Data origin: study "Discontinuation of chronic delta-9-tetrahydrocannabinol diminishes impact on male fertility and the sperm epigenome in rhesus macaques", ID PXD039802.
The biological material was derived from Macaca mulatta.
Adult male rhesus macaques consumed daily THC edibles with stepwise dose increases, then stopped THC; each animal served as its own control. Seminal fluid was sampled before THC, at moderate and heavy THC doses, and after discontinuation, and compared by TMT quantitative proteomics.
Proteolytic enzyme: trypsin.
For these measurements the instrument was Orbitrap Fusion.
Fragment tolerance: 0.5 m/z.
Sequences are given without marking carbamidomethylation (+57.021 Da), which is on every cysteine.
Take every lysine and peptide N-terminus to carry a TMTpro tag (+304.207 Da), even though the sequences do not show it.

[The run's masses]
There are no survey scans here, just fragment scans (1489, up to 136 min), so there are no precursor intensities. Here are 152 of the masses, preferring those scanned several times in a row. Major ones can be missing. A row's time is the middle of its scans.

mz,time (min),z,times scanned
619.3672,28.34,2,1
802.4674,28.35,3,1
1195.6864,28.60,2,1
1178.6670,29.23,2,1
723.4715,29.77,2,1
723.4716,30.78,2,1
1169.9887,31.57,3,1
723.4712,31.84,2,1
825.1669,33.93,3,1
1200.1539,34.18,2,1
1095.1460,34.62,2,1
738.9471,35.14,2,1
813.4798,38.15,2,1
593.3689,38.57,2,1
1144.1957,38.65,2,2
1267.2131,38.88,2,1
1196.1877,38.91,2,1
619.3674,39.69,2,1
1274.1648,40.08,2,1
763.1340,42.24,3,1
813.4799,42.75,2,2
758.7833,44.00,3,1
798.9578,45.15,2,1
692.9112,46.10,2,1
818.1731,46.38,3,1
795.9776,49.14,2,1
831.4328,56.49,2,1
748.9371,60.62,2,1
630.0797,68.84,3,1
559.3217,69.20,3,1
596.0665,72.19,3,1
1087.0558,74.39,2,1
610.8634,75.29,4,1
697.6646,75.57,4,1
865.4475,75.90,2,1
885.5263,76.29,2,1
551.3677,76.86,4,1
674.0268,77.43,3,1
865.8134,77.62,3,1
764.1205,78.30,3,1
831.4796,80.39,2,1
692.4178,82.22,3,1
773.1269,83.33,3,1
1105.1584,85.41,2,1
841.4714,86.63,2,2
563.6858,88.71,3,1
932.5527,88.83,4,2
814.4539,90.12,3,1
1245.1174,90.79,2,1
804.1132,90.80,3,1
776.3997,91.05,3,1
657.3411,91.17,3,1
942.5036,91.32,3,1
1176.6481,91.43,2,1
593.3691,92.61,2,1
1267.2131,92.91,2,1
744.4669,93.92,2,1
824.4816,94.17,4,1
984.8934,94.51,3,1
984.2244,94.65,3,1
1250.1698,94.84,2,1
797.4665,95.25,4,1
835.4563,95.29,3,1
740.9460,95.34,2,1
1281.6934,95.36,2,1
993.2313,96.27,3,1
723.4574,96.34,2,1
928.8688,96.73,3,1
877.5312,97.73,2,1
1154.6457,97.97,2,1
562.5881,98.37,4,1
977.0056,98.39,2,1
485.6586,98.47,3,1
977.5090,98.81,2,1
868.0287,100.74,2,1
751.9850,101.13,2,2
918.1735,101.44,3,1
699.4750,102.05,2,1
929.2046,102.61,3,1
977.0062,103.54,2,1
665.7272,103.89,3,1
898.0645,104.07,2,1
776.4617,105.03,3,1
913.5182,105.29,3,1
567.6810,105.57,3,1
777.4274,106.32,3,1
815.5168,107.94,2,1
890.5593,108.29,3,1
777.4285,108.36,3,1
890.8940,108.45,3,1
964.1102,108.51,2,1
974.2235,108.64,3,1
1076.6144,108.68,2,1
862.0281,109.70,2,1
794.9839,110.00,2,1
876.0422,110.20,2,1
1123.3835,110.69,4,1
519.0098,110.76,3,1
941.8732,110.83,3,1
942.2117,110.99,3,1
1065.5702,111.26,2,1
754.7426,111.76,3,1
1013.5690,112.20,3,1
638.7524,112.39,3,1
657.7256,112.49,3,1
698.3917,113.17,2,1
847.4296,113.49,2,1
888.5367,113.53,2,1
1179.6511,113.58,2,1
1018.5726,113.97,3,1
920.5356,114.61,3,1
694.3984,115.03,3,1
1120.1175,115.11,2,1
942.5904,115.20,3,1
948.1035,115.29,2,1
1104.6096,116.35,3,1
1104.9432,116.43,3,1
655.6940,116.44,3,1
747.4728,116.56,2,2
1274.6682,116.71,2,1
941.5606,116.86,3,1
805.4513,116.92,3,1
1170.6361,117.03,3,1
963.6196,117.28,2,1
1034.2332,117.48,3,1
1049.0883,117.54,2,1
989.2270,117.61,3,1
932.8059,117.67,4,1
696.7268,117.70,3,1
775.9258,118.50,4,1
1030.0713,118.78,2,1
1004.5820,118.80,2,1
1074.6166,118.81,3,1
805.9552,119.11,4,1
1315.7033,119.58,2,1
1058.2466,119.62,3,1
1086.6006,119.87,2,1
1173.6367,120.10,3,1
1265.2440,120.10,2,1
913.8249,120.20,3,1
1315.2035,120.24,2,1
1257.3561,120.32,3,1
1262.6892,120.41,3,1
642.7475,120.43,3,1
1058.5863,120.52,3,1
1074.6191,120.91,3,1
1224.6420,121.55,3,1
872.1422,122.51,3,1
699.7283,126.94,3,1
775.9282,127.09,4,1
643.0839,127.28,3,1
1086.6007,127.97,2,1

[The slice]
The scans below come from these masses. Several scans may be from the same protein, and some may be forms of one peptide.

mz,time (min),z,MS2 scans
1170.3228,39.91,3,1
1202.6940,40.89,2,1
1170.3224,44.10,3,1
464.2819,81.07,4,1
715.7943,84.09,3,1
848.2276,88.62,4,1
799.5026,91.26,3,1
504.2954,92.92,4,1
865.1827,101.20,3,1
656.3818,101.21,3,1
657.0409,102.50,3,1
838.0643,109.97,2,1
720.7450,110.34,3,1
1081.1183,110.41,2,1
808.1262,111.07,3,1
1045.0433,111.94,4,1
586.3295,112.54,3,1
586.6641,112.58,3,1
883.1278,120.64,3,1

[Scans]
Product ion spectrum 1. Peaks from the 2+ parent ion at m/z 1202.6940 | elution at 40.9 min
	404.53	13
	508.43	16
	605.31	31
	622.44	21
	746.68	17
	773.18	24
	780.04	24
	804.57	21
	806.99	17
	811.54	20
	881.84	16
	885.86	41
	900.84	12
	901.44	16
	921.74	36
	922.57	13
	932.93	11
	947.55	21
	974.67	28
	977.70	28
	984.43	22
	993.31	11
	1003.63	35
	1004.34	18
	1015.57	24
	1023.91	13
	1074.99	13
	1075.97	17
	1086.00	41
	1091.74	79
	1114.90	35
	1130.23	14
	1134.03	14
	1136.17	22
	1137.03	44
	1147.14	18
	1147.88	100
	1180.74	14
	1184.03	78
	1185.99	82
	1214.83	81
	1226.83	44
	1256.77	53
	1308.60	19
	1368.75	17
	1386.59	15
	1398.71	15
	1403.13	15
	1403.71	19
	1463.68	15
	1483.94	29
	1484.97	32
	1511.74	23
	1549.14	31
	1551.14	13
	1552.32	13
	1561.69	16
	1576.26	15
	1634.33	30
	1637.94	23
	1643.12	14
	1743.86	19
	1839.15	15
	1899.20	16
Peak labels: y2 +GK = 508.43; y3 +N = 622.44; y5 +WL = 921.74; b1 +V = 404.53; b10 = 1368.75; b11 +D = 1483.94; b15(2+) = 977.70; y3-NH3 = 605.31; a7 = 974.67; y5 13C = 922.57
Putative peptide: VVSVLTVTHQDWLNGK
Est. probability: 0.90
Alternatives: none
Source protein: Ig-like domain-containing protein (F7HL06)

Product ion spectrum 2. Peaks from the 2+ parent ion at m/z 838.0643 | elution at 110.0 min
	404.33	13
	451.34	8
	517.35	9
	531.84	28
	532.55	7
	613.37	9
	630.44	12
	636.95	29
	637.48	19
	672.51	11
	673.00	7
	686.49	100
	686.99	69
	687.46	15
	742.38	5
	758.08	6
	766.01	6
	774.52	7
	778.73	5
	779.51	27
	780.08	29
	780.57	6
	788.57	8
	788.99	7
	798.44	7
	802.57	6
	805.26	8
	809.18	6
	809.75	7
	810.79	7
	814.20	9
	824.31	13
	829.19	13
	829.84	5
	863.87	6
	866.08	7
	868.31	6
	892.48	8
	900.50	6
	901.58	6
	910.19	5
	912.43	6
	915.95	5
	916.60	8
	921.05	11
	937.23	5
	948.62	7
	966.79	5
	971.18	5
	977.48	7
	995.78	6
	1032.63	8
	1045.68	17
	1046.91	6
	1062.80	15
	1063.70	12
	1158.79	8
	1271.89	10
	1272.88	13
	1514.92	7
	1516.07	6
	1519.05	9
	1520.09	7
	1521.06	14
Peak labels: y5 = 613.37; y6 +K = 1045.68; y7 +I = 1158.79; y8 +I = 1271.89; b1 +V = 404.33; b2 +I = 517.35; b3 +I = 630.44; b4 +K = 1062.80; b4(2+) = 531.84; b6 +PL = 1272.88; b7(2+) +V = 686.49; b8(2+) +W = 779.51; precursor-H2O(2+) = 829.19; b4 13C = 1063.70
Putative peptide: VIIKPLVWV
Est. probability: 0.99
Alternatives: none
Source protein: Pentraxin family member (APCS, F7H1V9)

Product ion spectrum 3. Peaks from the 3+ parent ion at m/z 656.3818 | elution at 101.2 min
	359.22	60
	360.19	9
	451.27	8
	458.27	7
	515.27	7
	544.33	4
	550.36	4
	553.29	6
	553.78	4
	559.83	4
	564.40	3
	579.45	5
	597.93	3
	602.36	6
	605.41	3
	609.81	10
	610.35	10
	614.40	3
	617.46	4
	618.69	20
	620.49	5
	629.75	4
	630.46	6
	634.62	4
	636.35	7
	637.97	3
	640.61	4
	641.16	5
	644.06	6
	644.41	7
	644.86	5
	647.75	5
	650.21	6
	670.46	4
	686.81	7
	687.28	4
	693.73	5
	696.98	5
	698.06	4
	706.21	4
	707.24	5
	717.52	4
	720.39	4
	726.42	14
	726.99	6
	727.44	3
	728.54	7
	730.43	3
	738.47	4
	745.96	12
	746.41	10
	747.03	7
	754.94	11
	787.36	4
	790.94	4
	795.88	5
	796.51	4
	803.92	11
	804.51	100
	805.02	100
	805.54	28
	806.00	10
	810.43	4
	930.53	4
Peak labels: y3 +PSR = 359.22; y4 +V = 458.27; y5 +G = 515.27; y6 +S = 602.36; y7 +Q = 730.43; y9 +SL = 930.53; b3 +LLI = 644.41; b9(2+) = 618.69; b11(2+) +QS = 726.42; b12(2+) +G = 754.94; b13(2+) +V = 804.51; b9-H2O(2+) = 609.81; b12-H2O(2+) = 745.96; y3 13C = 360.19
Putative peptide: LLIYAASSLQSGVPSR selected as M+1
Est. probability: 0.90
Alternatives: none
Source protein: IGKV1-18*01 (IGKV1-18, A0AA48SG75)

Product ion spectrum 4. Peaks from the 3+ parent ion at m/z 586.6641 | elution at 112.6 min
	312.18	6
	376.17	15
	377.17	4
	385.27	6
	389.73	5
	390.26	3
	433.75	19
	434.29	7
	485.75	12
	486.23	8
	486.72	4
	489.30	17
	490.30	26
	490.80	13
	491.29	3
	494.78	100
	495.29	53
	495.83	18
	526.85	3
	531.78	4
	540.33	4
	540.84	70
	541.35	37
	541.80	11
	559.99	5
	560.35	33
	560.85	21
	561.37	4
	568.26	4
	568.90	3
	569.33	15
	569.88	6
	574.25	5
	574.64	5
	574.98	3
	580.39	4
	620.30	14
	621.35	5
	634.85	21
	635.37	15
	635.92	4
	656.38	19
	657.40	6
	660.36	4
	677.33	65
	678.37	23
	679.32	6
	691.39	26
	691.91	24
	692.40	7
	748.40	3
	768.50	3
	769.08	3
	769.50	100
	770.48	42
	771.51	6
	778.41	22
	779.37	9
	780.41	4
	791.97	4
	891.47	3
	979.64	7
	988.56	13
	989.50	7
Peak labels: y3 +NSR = 376.17; y4 +L = 489.30; y5 +M = 620.30; y6 +G = 677.33; y7 +T = 778.41; y7(2+) = 389.73; y8 +I = 891.47; y9 +P = 988.56; y9(2+) = 494.78; b3 +FFG = 656.38; b4 +L = 769.50; b5(2+) +P = 433.75; b6 +I = 979.64; b6(2+) = 490.30; b7(2+) +T = 540.84; b8(2+) +G = 569.33; b9(2+) +M = 634.85; b10(2+) +L = 691.39; b11(2+) +N = 748.40; b12(2+) +S = 791.97; y6-NH3 = 660.36; y9-H2O(2+) = 485.75; b8-H2O(2+) = 560.35; y3 13C = 377.17; y5 13C = 621.35; b3 13C = 657.40; y6 13C = 678.37; b4 13C = 770.48; y7 13C = 779.37; y9 13C = 989.50
Putative peptide: FFGLPITGMLNSR selected as M+1
Est. probability: 0.99
Alternatives: none
Source protein: Peptidase metallopeptidase domain-containing protein (EGK_05766, A0A8J8XUI8)

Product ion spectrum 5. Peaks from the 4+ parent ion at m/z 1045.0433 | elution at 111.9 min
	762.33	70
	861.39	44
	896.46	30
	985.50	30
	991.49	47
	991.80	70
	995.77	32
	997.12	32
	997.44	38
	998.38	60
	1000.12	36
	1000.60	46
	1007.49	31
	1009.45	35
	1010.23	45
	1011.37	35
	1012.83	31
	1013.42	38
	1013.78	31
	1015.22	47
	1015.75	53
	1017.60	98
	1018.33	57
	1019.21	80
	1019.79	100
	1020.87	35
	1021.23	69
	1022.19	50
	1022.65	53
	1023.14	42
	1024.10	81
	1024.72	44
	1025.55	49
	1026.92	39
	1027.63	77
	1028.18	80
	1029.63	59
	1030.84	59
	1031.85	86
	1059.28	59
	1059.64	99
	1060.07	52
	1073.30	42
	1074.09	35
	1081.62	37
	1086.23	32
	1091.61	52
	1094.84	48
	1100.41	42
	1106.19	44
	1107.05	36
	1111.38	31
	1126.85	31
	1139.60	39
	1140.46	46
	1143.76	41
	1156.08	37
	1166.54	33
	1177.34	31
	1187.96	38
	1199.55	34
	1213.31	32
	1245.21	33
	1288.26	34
Peak labels: y7 = 762.33; y8 +V = 861.39; y10 +GV = 1017.60; y20(2+) = 1030.84
Putative peptide: VNVTVRPGLTMALSGSTEPCAQLSVSSIGVVGTAEDNR
Est. probability: 0.60
Alternatives: none
Source protein: D-dopachrome decarboxylase (DDT, A0A5F8ALG2), if the peptide is right

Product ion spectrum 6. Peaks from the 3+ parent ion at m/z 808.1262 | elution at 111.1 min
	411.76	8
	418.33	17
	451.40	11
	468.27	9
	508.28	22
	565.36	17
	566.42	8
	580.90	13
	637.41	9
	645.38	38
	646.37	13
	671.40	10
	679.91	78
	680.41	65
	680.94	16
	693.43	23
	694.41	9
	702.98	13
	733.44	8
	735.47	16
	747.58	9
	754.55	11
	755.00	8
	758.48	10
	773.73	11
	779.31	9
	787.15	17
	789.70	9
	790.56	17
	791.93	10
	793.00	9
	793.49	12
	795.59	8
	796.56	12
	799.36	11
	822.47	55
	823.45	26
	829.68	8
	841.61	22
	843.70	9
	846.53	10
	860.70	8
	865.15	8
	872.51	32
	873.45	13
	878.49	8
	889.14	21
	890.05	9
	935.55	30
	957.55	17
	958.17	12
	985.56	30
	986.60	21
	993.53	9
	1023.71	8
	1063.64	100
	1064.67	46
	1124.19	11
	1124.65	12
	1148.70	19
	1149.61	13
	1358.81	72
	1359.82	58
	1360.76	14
Peak labels: nothing assigned
Putative peptide: none found

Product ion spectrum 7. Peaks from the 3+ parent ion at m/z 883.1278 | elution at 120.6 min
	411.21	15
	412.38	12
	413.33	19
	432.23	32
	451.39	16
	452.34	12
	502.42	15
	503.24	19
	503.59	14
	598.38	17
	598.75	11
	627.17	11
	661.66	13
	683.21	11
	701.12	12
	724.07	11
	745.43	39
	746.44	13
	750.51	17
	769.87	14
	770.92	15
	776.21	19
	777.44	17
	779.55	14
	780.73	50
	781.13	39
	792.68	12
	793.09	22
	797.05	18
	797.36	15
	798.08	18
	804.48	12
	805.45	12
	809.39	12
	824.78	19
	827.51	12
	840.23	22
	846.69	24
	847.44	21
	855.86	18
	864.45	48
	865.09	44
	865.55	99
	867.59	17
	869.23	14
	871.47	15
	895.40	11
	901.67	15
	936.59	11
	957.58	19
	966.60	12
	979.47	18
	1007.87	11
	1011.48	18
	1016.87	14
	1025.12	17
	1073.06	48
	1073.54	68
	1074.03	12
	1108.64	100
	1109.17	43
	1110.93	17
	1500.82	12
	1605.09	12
Peak labels: y3 +PCR = 432.23; y4 +A = 503.24; y7 +CAI = 847.44; b15(2+) = 1016.87; b16(2+) +I = 1073.54; b17(2+) +A = 1108.64; y5-H2O = 598.38; b10-H2O(2+) = 750.51
Putative peptide: YTQIVWATSYLIGCAIAPCR
Est. probability: 0.60
Alternatives: none
Source protein: Cysteine-rich secretory protein 1 (CRISP1, Q9XSD3), if the peptide is right

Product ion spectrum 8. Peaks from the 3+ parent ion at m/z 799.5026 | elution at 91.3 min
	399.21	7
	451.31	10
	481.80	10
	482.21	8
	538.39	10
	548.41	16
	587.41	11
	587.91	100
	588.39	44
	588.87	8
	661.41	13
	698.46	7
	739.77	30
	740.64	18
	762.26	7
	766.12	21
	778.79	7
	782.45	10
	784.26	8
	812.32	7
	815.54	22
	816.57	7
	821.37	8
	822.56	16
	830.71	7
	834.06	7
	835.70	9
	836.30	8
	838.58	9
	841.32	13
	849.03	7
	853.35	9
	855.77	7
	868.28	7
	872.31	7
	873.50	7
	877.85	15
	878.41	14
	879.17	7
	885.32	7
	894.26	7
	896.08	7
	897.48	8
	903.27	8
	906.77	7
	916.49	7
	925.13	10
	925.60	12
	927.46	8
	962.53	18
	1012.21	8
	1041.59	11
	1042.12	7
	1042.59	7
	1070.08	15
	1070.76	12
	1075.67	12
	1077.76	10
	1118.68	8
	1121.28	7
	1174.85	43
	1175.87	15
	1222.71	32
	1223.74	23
Peak labels: y1 +K = 451.31; y2 +P = 548.41; y4 +PK = 1077.76; y5 +P = 1174.85; y5(2+) = 587.91; y6(2+) +F = 661.41; y9(2+) +VFL = 841.32; b6 = 815.54; b7 +F = 962.53; b7(2+) = 481.80; b8 +L = 1075.67; b8(2+) = 538.39; b9 +F = 1222.71; b12(2+) +PPK = 925.13; b5-H2O = 698.46; b6 13C = 816.57; y5 13C = 1175.87; b9 13C = 1223.74
Putative peptide: LGGPSVFLFPPKPK
Est. probability: 0.95
Alternatives: none
Source protein: Ig-like domain-containing protein (F7HL06)

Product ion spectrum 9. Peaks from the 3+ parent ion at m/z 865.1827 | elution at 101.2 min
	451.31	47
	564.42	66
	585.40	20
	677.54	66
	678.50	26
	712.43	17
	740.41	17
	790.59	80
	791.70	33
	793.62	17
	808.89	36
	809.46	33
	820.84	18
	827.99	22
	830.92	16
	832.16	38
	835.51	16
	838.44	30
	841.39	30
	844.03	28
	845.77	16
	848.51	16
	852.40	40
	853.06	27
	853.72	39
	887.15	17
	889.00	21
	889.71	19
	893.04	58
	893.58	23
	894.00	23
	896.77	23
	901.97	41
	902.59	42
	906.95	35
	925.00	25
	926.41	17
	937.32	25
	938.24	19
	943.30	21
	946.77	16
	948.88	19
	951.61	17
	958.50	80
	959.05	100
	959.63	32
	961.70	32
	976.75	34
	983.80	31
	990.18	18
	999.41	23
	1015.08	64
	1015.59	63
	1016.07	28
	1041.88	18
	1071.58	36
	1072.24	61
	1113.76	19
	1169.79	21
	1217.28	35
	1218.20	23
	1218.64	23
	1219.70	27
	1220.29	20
Peak labels: y1 +K = 451.31; y2 +I = 564.42; y3 +L = 677.54; y4 +L = 790.59; y5 +V = 889.71; y6 +S = 976.75; y7 +H = 1113.76; y9(2+) +YF = 712.43; b4 = 1169.79; b4(2+) = 585.40; b6(2+) +YF = 740.41; b7(2+) +H = 808.89; b8(2+) +S = 852.40; b9(2+) +V = 901.97; b10(2+) +L = 958.50; b11(2+) +L = 1015.08; b12(2+) +I = 1071.58; y3 13C = 678.50; y4 13C = 791.70
Putative peptide: KMWDYFHSVLLIK selected as M+1
Est. probability: 0.99
Alternatives: none
Source protein: Ectonucleotide pyrophosphatase/phosphodiesterase family member 3 (ENPP3, F6TH66)

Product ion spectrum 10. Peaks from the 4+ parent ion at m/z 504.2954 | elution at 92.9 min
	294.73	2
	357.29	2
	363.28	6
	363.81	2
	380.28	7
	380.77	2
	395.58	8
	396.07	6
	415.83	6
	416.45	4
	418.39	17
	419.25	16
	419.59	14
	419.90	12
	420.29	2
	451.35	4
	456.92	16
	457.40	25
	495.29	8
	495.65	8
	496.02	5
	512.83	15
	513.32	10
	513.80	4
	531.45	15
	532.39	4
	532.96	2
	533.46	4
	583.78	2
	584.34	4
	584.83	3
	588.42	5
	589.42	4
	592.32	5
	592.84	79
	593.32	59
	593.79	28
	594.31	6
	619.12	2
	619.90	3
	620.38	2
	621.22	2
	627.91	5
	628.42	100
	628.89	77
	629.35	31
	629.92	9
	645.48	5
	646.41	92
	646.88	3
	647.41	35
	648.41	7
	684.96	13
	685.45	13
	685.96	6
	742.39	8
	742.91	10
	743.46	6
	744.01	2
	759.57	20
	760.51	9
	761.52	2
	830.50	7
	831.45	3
Peak labels: y1 +K = 451.35; y2 +H = 588.42; y5(2+) +WLH = 512.83; y6(2+) +C = 592.84; y7(2+) +A = 628.42; y8(2+) +I = 684.96; y9(2+) +D = 742.39; b1 +L = 418.39; b2 +L = 531.45; b3 +D = 646.41; b4 +I = 759.57; b5 +A = 830.50; y9(3+) or b6(2+) = 495.65; b2 13C = 532.39; b4 13C = 760.51; b5 13C = 831.45
Putative peptide: LLDIACWLHHK
Est. probability: 0.99
Alternatives: none
Source protein: Cathepsin D (IFITM10, A0A5F7ZK31)

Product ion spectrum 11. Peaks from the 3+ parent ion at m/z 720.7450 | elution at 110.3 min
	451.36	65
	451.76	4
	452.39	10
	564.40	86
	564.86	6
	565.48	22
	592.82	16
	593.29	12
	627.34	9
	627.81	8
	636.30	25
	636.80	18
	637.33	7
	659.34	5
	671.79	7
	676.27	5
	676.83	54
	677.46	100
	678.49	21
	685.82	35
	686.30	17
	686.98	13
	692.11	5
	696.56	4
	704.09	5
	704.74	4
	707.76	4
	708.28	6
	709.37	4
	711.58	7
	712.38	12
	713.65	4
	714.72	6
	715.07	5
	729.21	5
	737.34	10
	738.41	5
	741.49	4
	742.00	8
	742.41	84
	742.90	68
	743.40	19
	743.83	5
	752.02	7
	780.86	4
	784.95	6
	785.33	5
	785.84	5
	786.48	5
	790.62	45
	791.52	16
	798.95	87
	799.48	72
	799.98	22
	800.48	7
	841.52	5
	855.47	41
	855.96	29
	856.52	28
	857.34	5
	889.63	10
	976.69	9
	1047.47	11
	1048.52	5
Peak labels: y1 +K = 451.36; y2 +I = 564.40; y3 +L = 677.46; y4 +L = 790.62; y5 +V = 889.63; y6 +S = 976.69; y9(2+) +YFH = 712.38; b3 +MWD = 737.34; b5 +YF = 1047.47; b6(2+) +H = 592.82; b7(2+) +S = 636.30; b8(2+) +V = 685.82; b9(2+) +L = 742.41; b10(2+) +L = 798.95; b11(2+) +I = 855.47; b7-H2O(2+) = 627.34; b8-H2O(2+) = 676.83; y3 13C = 678.49; b3 13C = 738.41; y4 13C = 791.52; b5 13C = 1048.52
Putative peptide: MWDYFHSVLLIK
Est. probability: 0.98
Alternatives: none
Source protein: Ectonucleotide pyrophosphatase/phosphodiesterase family member 3 (ENPP3, F6TH66)

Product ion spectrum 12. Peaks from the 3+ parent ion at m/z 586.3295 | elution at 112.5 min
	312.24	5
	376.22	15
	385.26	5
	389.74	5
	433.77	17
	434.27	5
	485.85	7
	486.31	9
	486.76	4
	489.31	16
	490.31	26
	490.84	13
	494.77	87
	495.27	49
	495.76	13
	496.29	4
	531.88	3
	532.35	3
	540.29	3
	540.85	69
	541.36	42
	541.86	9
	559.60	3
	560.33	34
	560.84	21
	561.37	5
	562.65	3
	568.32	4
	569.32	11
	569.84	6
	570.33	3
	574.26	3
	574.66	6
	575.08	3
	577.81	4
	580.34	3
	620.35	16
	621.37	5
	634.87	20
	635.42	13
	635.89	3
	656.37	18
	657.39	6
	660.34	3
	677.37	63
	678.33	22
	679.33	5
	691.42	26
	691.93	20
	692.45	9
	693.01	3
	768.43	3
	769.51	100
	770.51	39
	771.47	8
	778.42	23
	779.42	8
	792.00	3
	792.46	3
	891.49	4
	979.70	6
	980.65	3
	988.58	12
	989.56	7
Peak labels: y3 +NSR = 376.22; y4 +L = 489.31; y5 +M = 620.35; y6 +G = 677.37; y7 +T = 778.42; y7(2+) = 389.74; y8 +I = 891.49; y9 +P = 988.58; y9(2+) = 494.77; b3 +FFG = 656.37; b4 +L = 769.51; b5(2+) +P = 433.77; b6 +I = 979.70; b6(2+) = 490.31; b7(2+) +T = 540.85; b8(2+) +G = 569.32; b9(2+) +M = 634.87; b10(2+) +L = 691.42; b12(2+) +NS = 792.00; y6-NH3 = 660.34; b8-H2O(2+) = 560.33; y5 13C = 621.37; b3 13C = 657.39; y6 13C = 678.33; b4 13C = 770.51; y7 13C = 779.42; b6 13C = 980.65; y9 13C = 989.56
Putative peptide: FFGLPITGMLNSR
Est. probability: 0.99
Alternatives: none
Source protein: Peptidase metallopeptidase domain-containing protein (EGK_05766, A0A8J8XUI8)

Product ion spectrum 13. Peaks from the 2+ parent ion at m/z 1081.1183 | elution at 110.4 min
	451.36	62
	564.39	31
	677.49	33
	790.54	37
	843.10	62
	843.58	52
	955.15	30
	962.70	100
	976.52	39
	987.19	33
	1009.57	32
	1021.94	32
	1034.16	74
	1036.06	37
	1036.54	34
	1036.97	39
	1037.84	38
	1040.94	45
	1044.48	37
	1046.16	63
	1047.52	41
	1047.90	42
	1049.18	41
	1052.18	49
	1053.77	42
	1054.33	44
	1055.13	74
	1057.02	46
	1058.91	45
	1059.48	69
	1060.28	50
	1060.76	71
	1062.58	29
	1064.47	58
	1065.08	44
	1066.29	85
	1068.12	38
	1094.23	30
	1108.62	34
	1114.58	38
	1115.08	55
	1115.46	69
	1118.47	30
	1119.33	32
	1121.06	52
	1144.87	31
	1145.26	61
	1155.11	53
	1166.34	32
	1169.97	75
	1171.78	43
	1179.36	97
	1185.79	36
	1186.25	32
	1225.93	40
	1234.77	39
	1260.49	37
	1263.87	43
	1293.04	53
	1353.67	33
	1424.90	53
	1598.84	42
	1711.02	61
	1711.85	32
Peak labels: nothing assigned
Putative peptide: no peptide assigned

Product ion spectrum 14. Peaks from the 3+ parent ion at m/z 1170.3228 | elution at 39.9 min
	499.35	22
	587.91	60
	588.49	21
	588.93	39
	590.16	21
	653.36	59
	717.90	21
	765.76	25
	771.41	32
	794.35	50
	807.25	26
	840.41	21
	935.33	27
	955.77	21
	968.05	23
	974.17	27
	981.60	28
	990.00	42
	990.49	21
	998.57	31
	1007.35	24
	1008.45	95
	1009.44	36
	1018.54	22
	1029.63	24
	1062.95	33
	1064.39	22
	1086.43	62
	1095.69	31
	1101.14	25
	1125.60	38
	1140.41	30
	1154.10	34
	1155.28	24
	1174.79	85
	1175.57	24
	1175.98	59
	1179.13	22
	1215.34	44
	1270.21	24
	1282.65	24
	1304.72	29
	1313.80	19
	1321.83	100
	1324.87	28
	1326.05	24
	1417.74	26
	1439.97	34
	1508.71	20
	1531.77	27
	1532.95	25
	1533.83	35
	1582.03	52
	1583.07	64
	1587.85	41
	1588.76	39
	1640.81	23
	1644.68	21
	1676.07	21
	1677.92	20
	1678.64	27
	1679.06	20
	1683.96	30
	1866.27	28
Peak labels: y5 = 1174.79; y5(2+) = 587.91; y6 +F = 1321.83; y7(2+) +L = 717.90; y8 +F = 1582.03; y13(2+) = 990.00; y22(2+) = 1508.71; b3 +STC = 653.36; b6 +PPC = 1007.35; b9 +PAE = 1304.72; b10 +L = 1417.74; b12 +LG = 1587.85; b12(2+) = 794.35; b16-H2O(2+) = 955.77; b12 13C = 1588.76
Putative peptide: STCPPCPAELLGGPSVFLFPPKPK
Est. probability: 0.99
Alternatives: none
Source protein: Ig-like domain-containing protein (F7HL06)

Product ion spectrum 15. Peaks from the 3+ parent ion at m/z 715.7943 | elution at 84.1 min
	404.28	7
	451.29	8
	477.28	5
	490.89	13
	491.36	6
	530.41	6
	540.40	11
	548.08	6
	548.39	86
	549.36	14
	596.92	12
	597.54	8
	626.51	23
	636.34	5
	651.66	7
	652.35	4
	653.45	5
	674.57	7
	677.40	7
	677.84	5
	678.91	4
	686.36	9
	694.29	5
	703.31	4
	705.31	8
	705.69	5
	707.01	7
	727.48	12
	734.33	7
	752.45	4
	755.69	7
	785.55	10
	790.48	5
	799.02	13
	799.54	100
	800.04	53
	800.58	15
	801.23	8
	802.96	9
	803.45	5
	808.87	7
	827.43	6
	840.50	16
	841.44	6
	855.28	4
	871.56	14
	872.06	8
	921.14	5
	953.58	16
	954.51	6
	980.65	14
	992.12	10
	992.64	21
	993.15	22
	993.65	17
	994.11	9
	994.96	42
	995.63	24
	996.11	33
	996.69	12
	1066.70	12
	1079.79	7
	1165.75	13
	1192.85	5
Peak labels: y1 +K = 451.29; y2 +P = 548.39; y3 +K = 980.65; y3(2+) = 490.89; y4 +V = 1079.79; y4(2+) = 540.40; y5 +L = 1192.85; y5(2+) = 596.92; y6(2+) +I = 653.45; y9(2+) +YCI = 871.56; b1 +V = 404.28; b3 +YC = 727.48; b4 +I = 840.50; b5 +I = 953.58; b5(2+) = 477.28; b6 +L = 1066.70; b7 +V = 1165.75; b8(2+) +K = 799.54; y2-H2O = 530.41; b4 13C = 841.44; b5 13C = 954.51
Putative peptide: VYCIILVKPK
Est. probability: 0.99
Alternatives: none
Source protein: C1GALT1-specific chaperone 1 (C1GALT1C1, F6TJI6)

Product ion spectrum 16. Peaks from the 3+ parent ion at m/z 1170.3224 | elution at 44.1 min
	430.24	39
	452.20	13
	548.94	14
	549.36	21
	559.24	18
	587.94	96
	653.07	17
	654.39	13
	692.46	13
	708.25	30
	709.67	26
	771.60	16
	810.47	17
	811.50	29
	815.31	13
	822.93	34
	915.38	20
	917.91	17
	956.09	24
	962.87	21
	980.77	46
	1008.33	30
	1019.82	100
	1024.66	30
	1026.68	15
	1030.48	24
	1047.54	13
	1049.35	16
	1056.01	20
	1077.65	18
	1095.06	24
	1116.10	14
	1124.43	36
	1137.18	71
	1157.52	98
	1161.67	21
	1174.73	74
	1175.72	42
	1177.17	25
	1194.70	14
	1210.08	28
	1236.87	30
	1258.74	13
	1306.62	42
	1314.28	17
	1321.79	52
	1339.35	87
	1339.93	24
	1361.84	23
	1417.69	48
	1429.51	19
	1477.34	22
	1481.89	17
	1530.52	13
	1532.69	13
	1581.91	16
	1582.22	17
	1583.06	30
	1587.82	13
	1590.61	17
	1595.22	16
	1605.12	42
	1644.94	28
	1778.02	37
Same precursor as scan 14, but 4 min later. Recurring here: scan 14's b10, b12, y5, y5(2+), y6 and y8.
Peak labels: y3 +KPK = 980.77; y4 +P = 1077.65; y5 +P = 1174.73; y5(2+) = 587.94; y6 +F = 1321.79; y8 +FL = 1582.22; b10 = 1417.69; b12 +LG = 1587.82; b13 +G = 1644.94; b13(2+) = 822.93; b15(2+) +PS = 915.38; b8-H2O = 1157.52; y5 13C = 1175.72
Putative peptide: STCPPCPAELLGGPSVFLFPPKPK
Est. probability: 0.90
Alternatives: none
Source protein: Ig-like domain-containing protein (F7HL06)

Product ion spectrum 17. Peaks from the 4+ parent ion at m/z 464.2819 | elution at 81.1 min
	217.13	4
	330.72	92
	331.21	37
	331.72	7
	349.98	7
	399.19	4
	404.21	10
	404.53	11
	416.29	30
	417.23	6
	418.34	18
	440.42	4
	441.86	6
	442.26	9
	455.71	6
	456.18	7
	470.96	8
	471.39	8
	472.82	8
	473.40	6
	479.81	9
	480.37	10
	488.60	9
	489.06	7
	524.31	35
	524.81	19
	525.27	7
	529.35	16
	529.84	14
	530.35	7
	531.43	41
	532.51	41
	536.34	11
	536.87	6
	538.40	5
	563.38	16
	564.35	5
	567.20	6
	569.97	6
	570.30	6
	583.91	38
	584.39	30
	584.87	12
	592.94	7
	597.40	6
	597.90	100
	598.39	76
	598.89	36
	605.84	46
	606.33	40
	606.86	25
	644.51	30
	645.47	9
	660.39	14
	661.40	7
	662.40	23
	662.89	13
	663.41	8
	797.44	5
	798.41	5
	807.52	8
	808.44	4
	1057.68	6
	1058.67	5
Peak labels: y3 +LQR = 416.29; y4 +F = 563.38; y5 +P = 660.39; y5(2+) = 330.72; y6 +H = 797.44; y7(2+) +L = 455.71; y8(2+) +H = 524.31; y9(2+) +Y = 605.84; y10(2+) +L = 662.40; y10(3+) = 442.26; y11(3+) +L = 479.81; b1 +L = 418.34; b2 +L = 531.43; b3 +L = 644.51; b4 +Y = 807.52; b5(2+) +H = 472.82; b6 +L = 1057.68; b6(2+) = 529.35; b7(2+) +H = 597.90; y9(3+) or b4(2+) = 404.21; y3 13C = 417.23; y4 13C = 564.35; b3 13C = 645.47; y5 13C = 661.40; b4 13C = 808.44; b6 13C = 1058.67
Putative peptide: LLLYHLHPFLQR
Est. probability: 0.99
Alternatives: none
Source protein: Beta-1,4-galactosyltransferase (B4GALT3, F6WU79)

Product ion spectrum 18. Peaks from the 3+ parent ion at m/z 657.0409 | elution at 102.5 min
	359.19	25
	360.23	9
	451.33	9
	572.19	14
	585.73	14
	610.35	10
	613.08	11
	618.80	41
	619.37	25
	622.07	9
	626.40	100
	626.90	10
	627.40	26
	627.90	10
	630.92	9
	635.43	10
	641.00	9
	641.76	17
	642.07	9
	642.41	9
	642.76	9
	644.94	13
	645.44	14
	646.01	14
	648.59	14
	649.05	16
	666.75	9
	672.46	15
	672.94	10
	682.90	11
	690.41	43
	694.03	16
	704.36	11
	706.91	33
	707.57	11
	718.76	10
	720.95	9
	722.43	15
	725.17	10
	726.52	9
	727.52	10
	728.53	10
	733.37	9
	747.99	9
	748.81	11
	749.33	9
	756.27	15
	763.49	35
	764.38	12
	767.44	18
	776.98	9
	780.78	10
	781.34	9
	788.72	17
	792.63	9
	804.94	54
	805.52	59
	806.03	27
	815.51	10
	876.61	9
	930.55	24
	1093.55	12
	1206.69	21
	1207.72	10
Peak labels: y5 = 626.40; y6 +H = 763.49; y7 +L = 876.61; b3 +YWL = 767.44; b4 +Y = 930.55; b5 +Y = 1093.55; b6 +L = 1206.69; b7(2+) +H = 672.46; b8(2+) +P = 720.95; y6 13C = 764.38; b6 13C = 1207.72
Putative peptide: YWLYYLHPILQR
Est. probability: 0.98
Alternatives: none
Source protein: Beta-1,4-galactosyltransferase (B4GALT1, F6WPI5)

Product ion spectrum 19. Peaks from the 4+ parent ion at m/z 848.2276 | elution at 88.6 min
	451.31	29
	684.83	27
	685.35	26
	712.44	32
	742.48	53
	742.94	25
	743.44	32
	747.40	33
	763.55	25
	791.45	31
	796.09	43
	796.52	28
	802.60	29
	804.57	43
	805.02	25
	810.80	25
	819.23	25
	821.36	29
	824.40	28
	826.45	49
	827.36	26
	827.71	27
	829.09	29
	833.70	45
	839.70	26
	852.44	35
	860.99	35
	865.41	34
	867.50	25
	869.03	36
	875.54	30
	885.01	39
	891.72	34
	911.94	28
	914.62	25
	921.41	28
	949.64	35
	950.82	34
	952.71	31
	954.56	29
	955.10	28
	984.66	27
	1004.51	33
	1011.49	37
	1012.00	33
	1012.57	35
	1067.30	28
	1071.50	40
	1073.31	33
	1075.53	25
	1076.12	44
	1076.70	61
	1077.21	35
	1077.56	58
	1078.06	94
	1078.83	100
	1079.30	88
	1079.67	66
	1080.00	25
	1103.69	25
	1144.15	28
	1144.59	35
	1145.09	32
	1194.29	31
Peak labels: y1 +K = 451.31; y3 +TC = 712.44; y4 +Y = 875.54; y5 +E = 1004.51; y11(2+) = 1011.49; y12(2+) +Q = 1075.53; y13(2+) +H = 1144.59; b5 = 802.60; b8 +TVT = 1103.69; b10(2+) +HQ = 684.83; b11(2+) +D = 742.48; b7-H2O = 984.66
Putative peptide: VVSVLTVTHQDWLNGKEYTCK
Est. probability: 0.99
Alternatives: none
Source protein: Ig-like domain-containing protein (F7HL06)

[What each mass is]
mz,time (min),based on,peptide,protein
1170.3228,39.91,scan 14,STCPPCPAELLGGPSVFLFPPKPK,Ig-like domain-containing protein (F7HL06)
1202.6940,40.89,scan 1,VVSVLTVTHQDWLNGK,Ig-like domain-containing protein (F7HL06)
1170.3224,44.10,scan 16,STCPPCPAELLGGPSVFLFPPKPK,Ig-like domain-containing protein (F7HL06)
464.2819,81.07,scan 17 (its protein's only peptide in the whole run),LLLYHLHPFLQR,B4GALT3 (rests on one peptide)
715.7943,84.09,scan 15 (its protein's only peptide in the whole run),VYCIILVKPK,C1GALT1C1 (rests on one peptide)
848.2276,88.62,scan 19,VVSVLTVTHQDWLNGKEYTCK,Ig-like domain-containing protein (F7HL06)
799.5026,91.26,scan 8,LGGPSVFLFPPKPK,Ig-like domain-containing protein (F7HL06)
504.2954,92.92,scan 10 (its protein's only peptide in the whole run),LLDIACWLHHK,IFITM10 (rests on one peptide)
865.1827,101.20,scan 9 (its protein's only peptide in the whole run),KMWDYFHSVLLIK selected as M+1,ENPP3 (rests on one peptide)
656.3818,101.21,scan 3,LLIYAASSLQSGVPSR selected as M+1,IGKV1-18
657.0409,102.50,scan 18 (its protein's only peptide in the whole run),YWLYYLHPILQR,B4GALT1 (rests on one peptide)
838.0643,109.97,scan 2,VIIKPLVWV,APCS
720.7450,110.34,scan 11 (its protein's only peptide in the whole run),MWDYFHSVLLIK,ENPP3 (rests on one peptide)
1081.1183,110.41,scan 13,unknown,-
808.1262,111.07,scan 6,unknown,-
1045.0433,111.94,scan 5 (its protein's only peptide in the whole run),VNVTVRPGLTMALSGSTEPCAQLSVSSIGVVGTAEDNR (uncertain),"DDT, if the peptide is right (rests on one peptide)"
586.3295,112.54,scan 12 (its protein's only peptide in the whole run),FFGLPITGMLNSR,Peptidase metallopeptidase domain-containing protein (A0A8J8XUI8) (rests on one peptide)
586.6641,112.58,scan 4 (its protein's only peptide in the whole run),FFGLPITGMLNSR selected as M+1,Peptidase metallopeptidase domain-containing protein (A0A8J8XUI8) (rests on one peptide)
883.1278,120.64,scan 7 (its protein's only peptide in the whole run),YTQIVWATSYLIGCAIAPCR (uncertain),"CRISP1, if the peptide is right (rests on one peptide)"

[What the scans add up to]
- Scans 1, 8, 14, 16 and 19: 4 peptides of Ig-like domain-containing protein (F7HL06). These scans cover residues 142-165 and 219-239 of its 438 residues.
- Scans 9 and 11: 2 peptides of Ectonucleotide pyrophosphatase/phosphodiesterase family member 3 (ENPP3, F6TH66). These scans cover residues 722-734 of its 874 residues.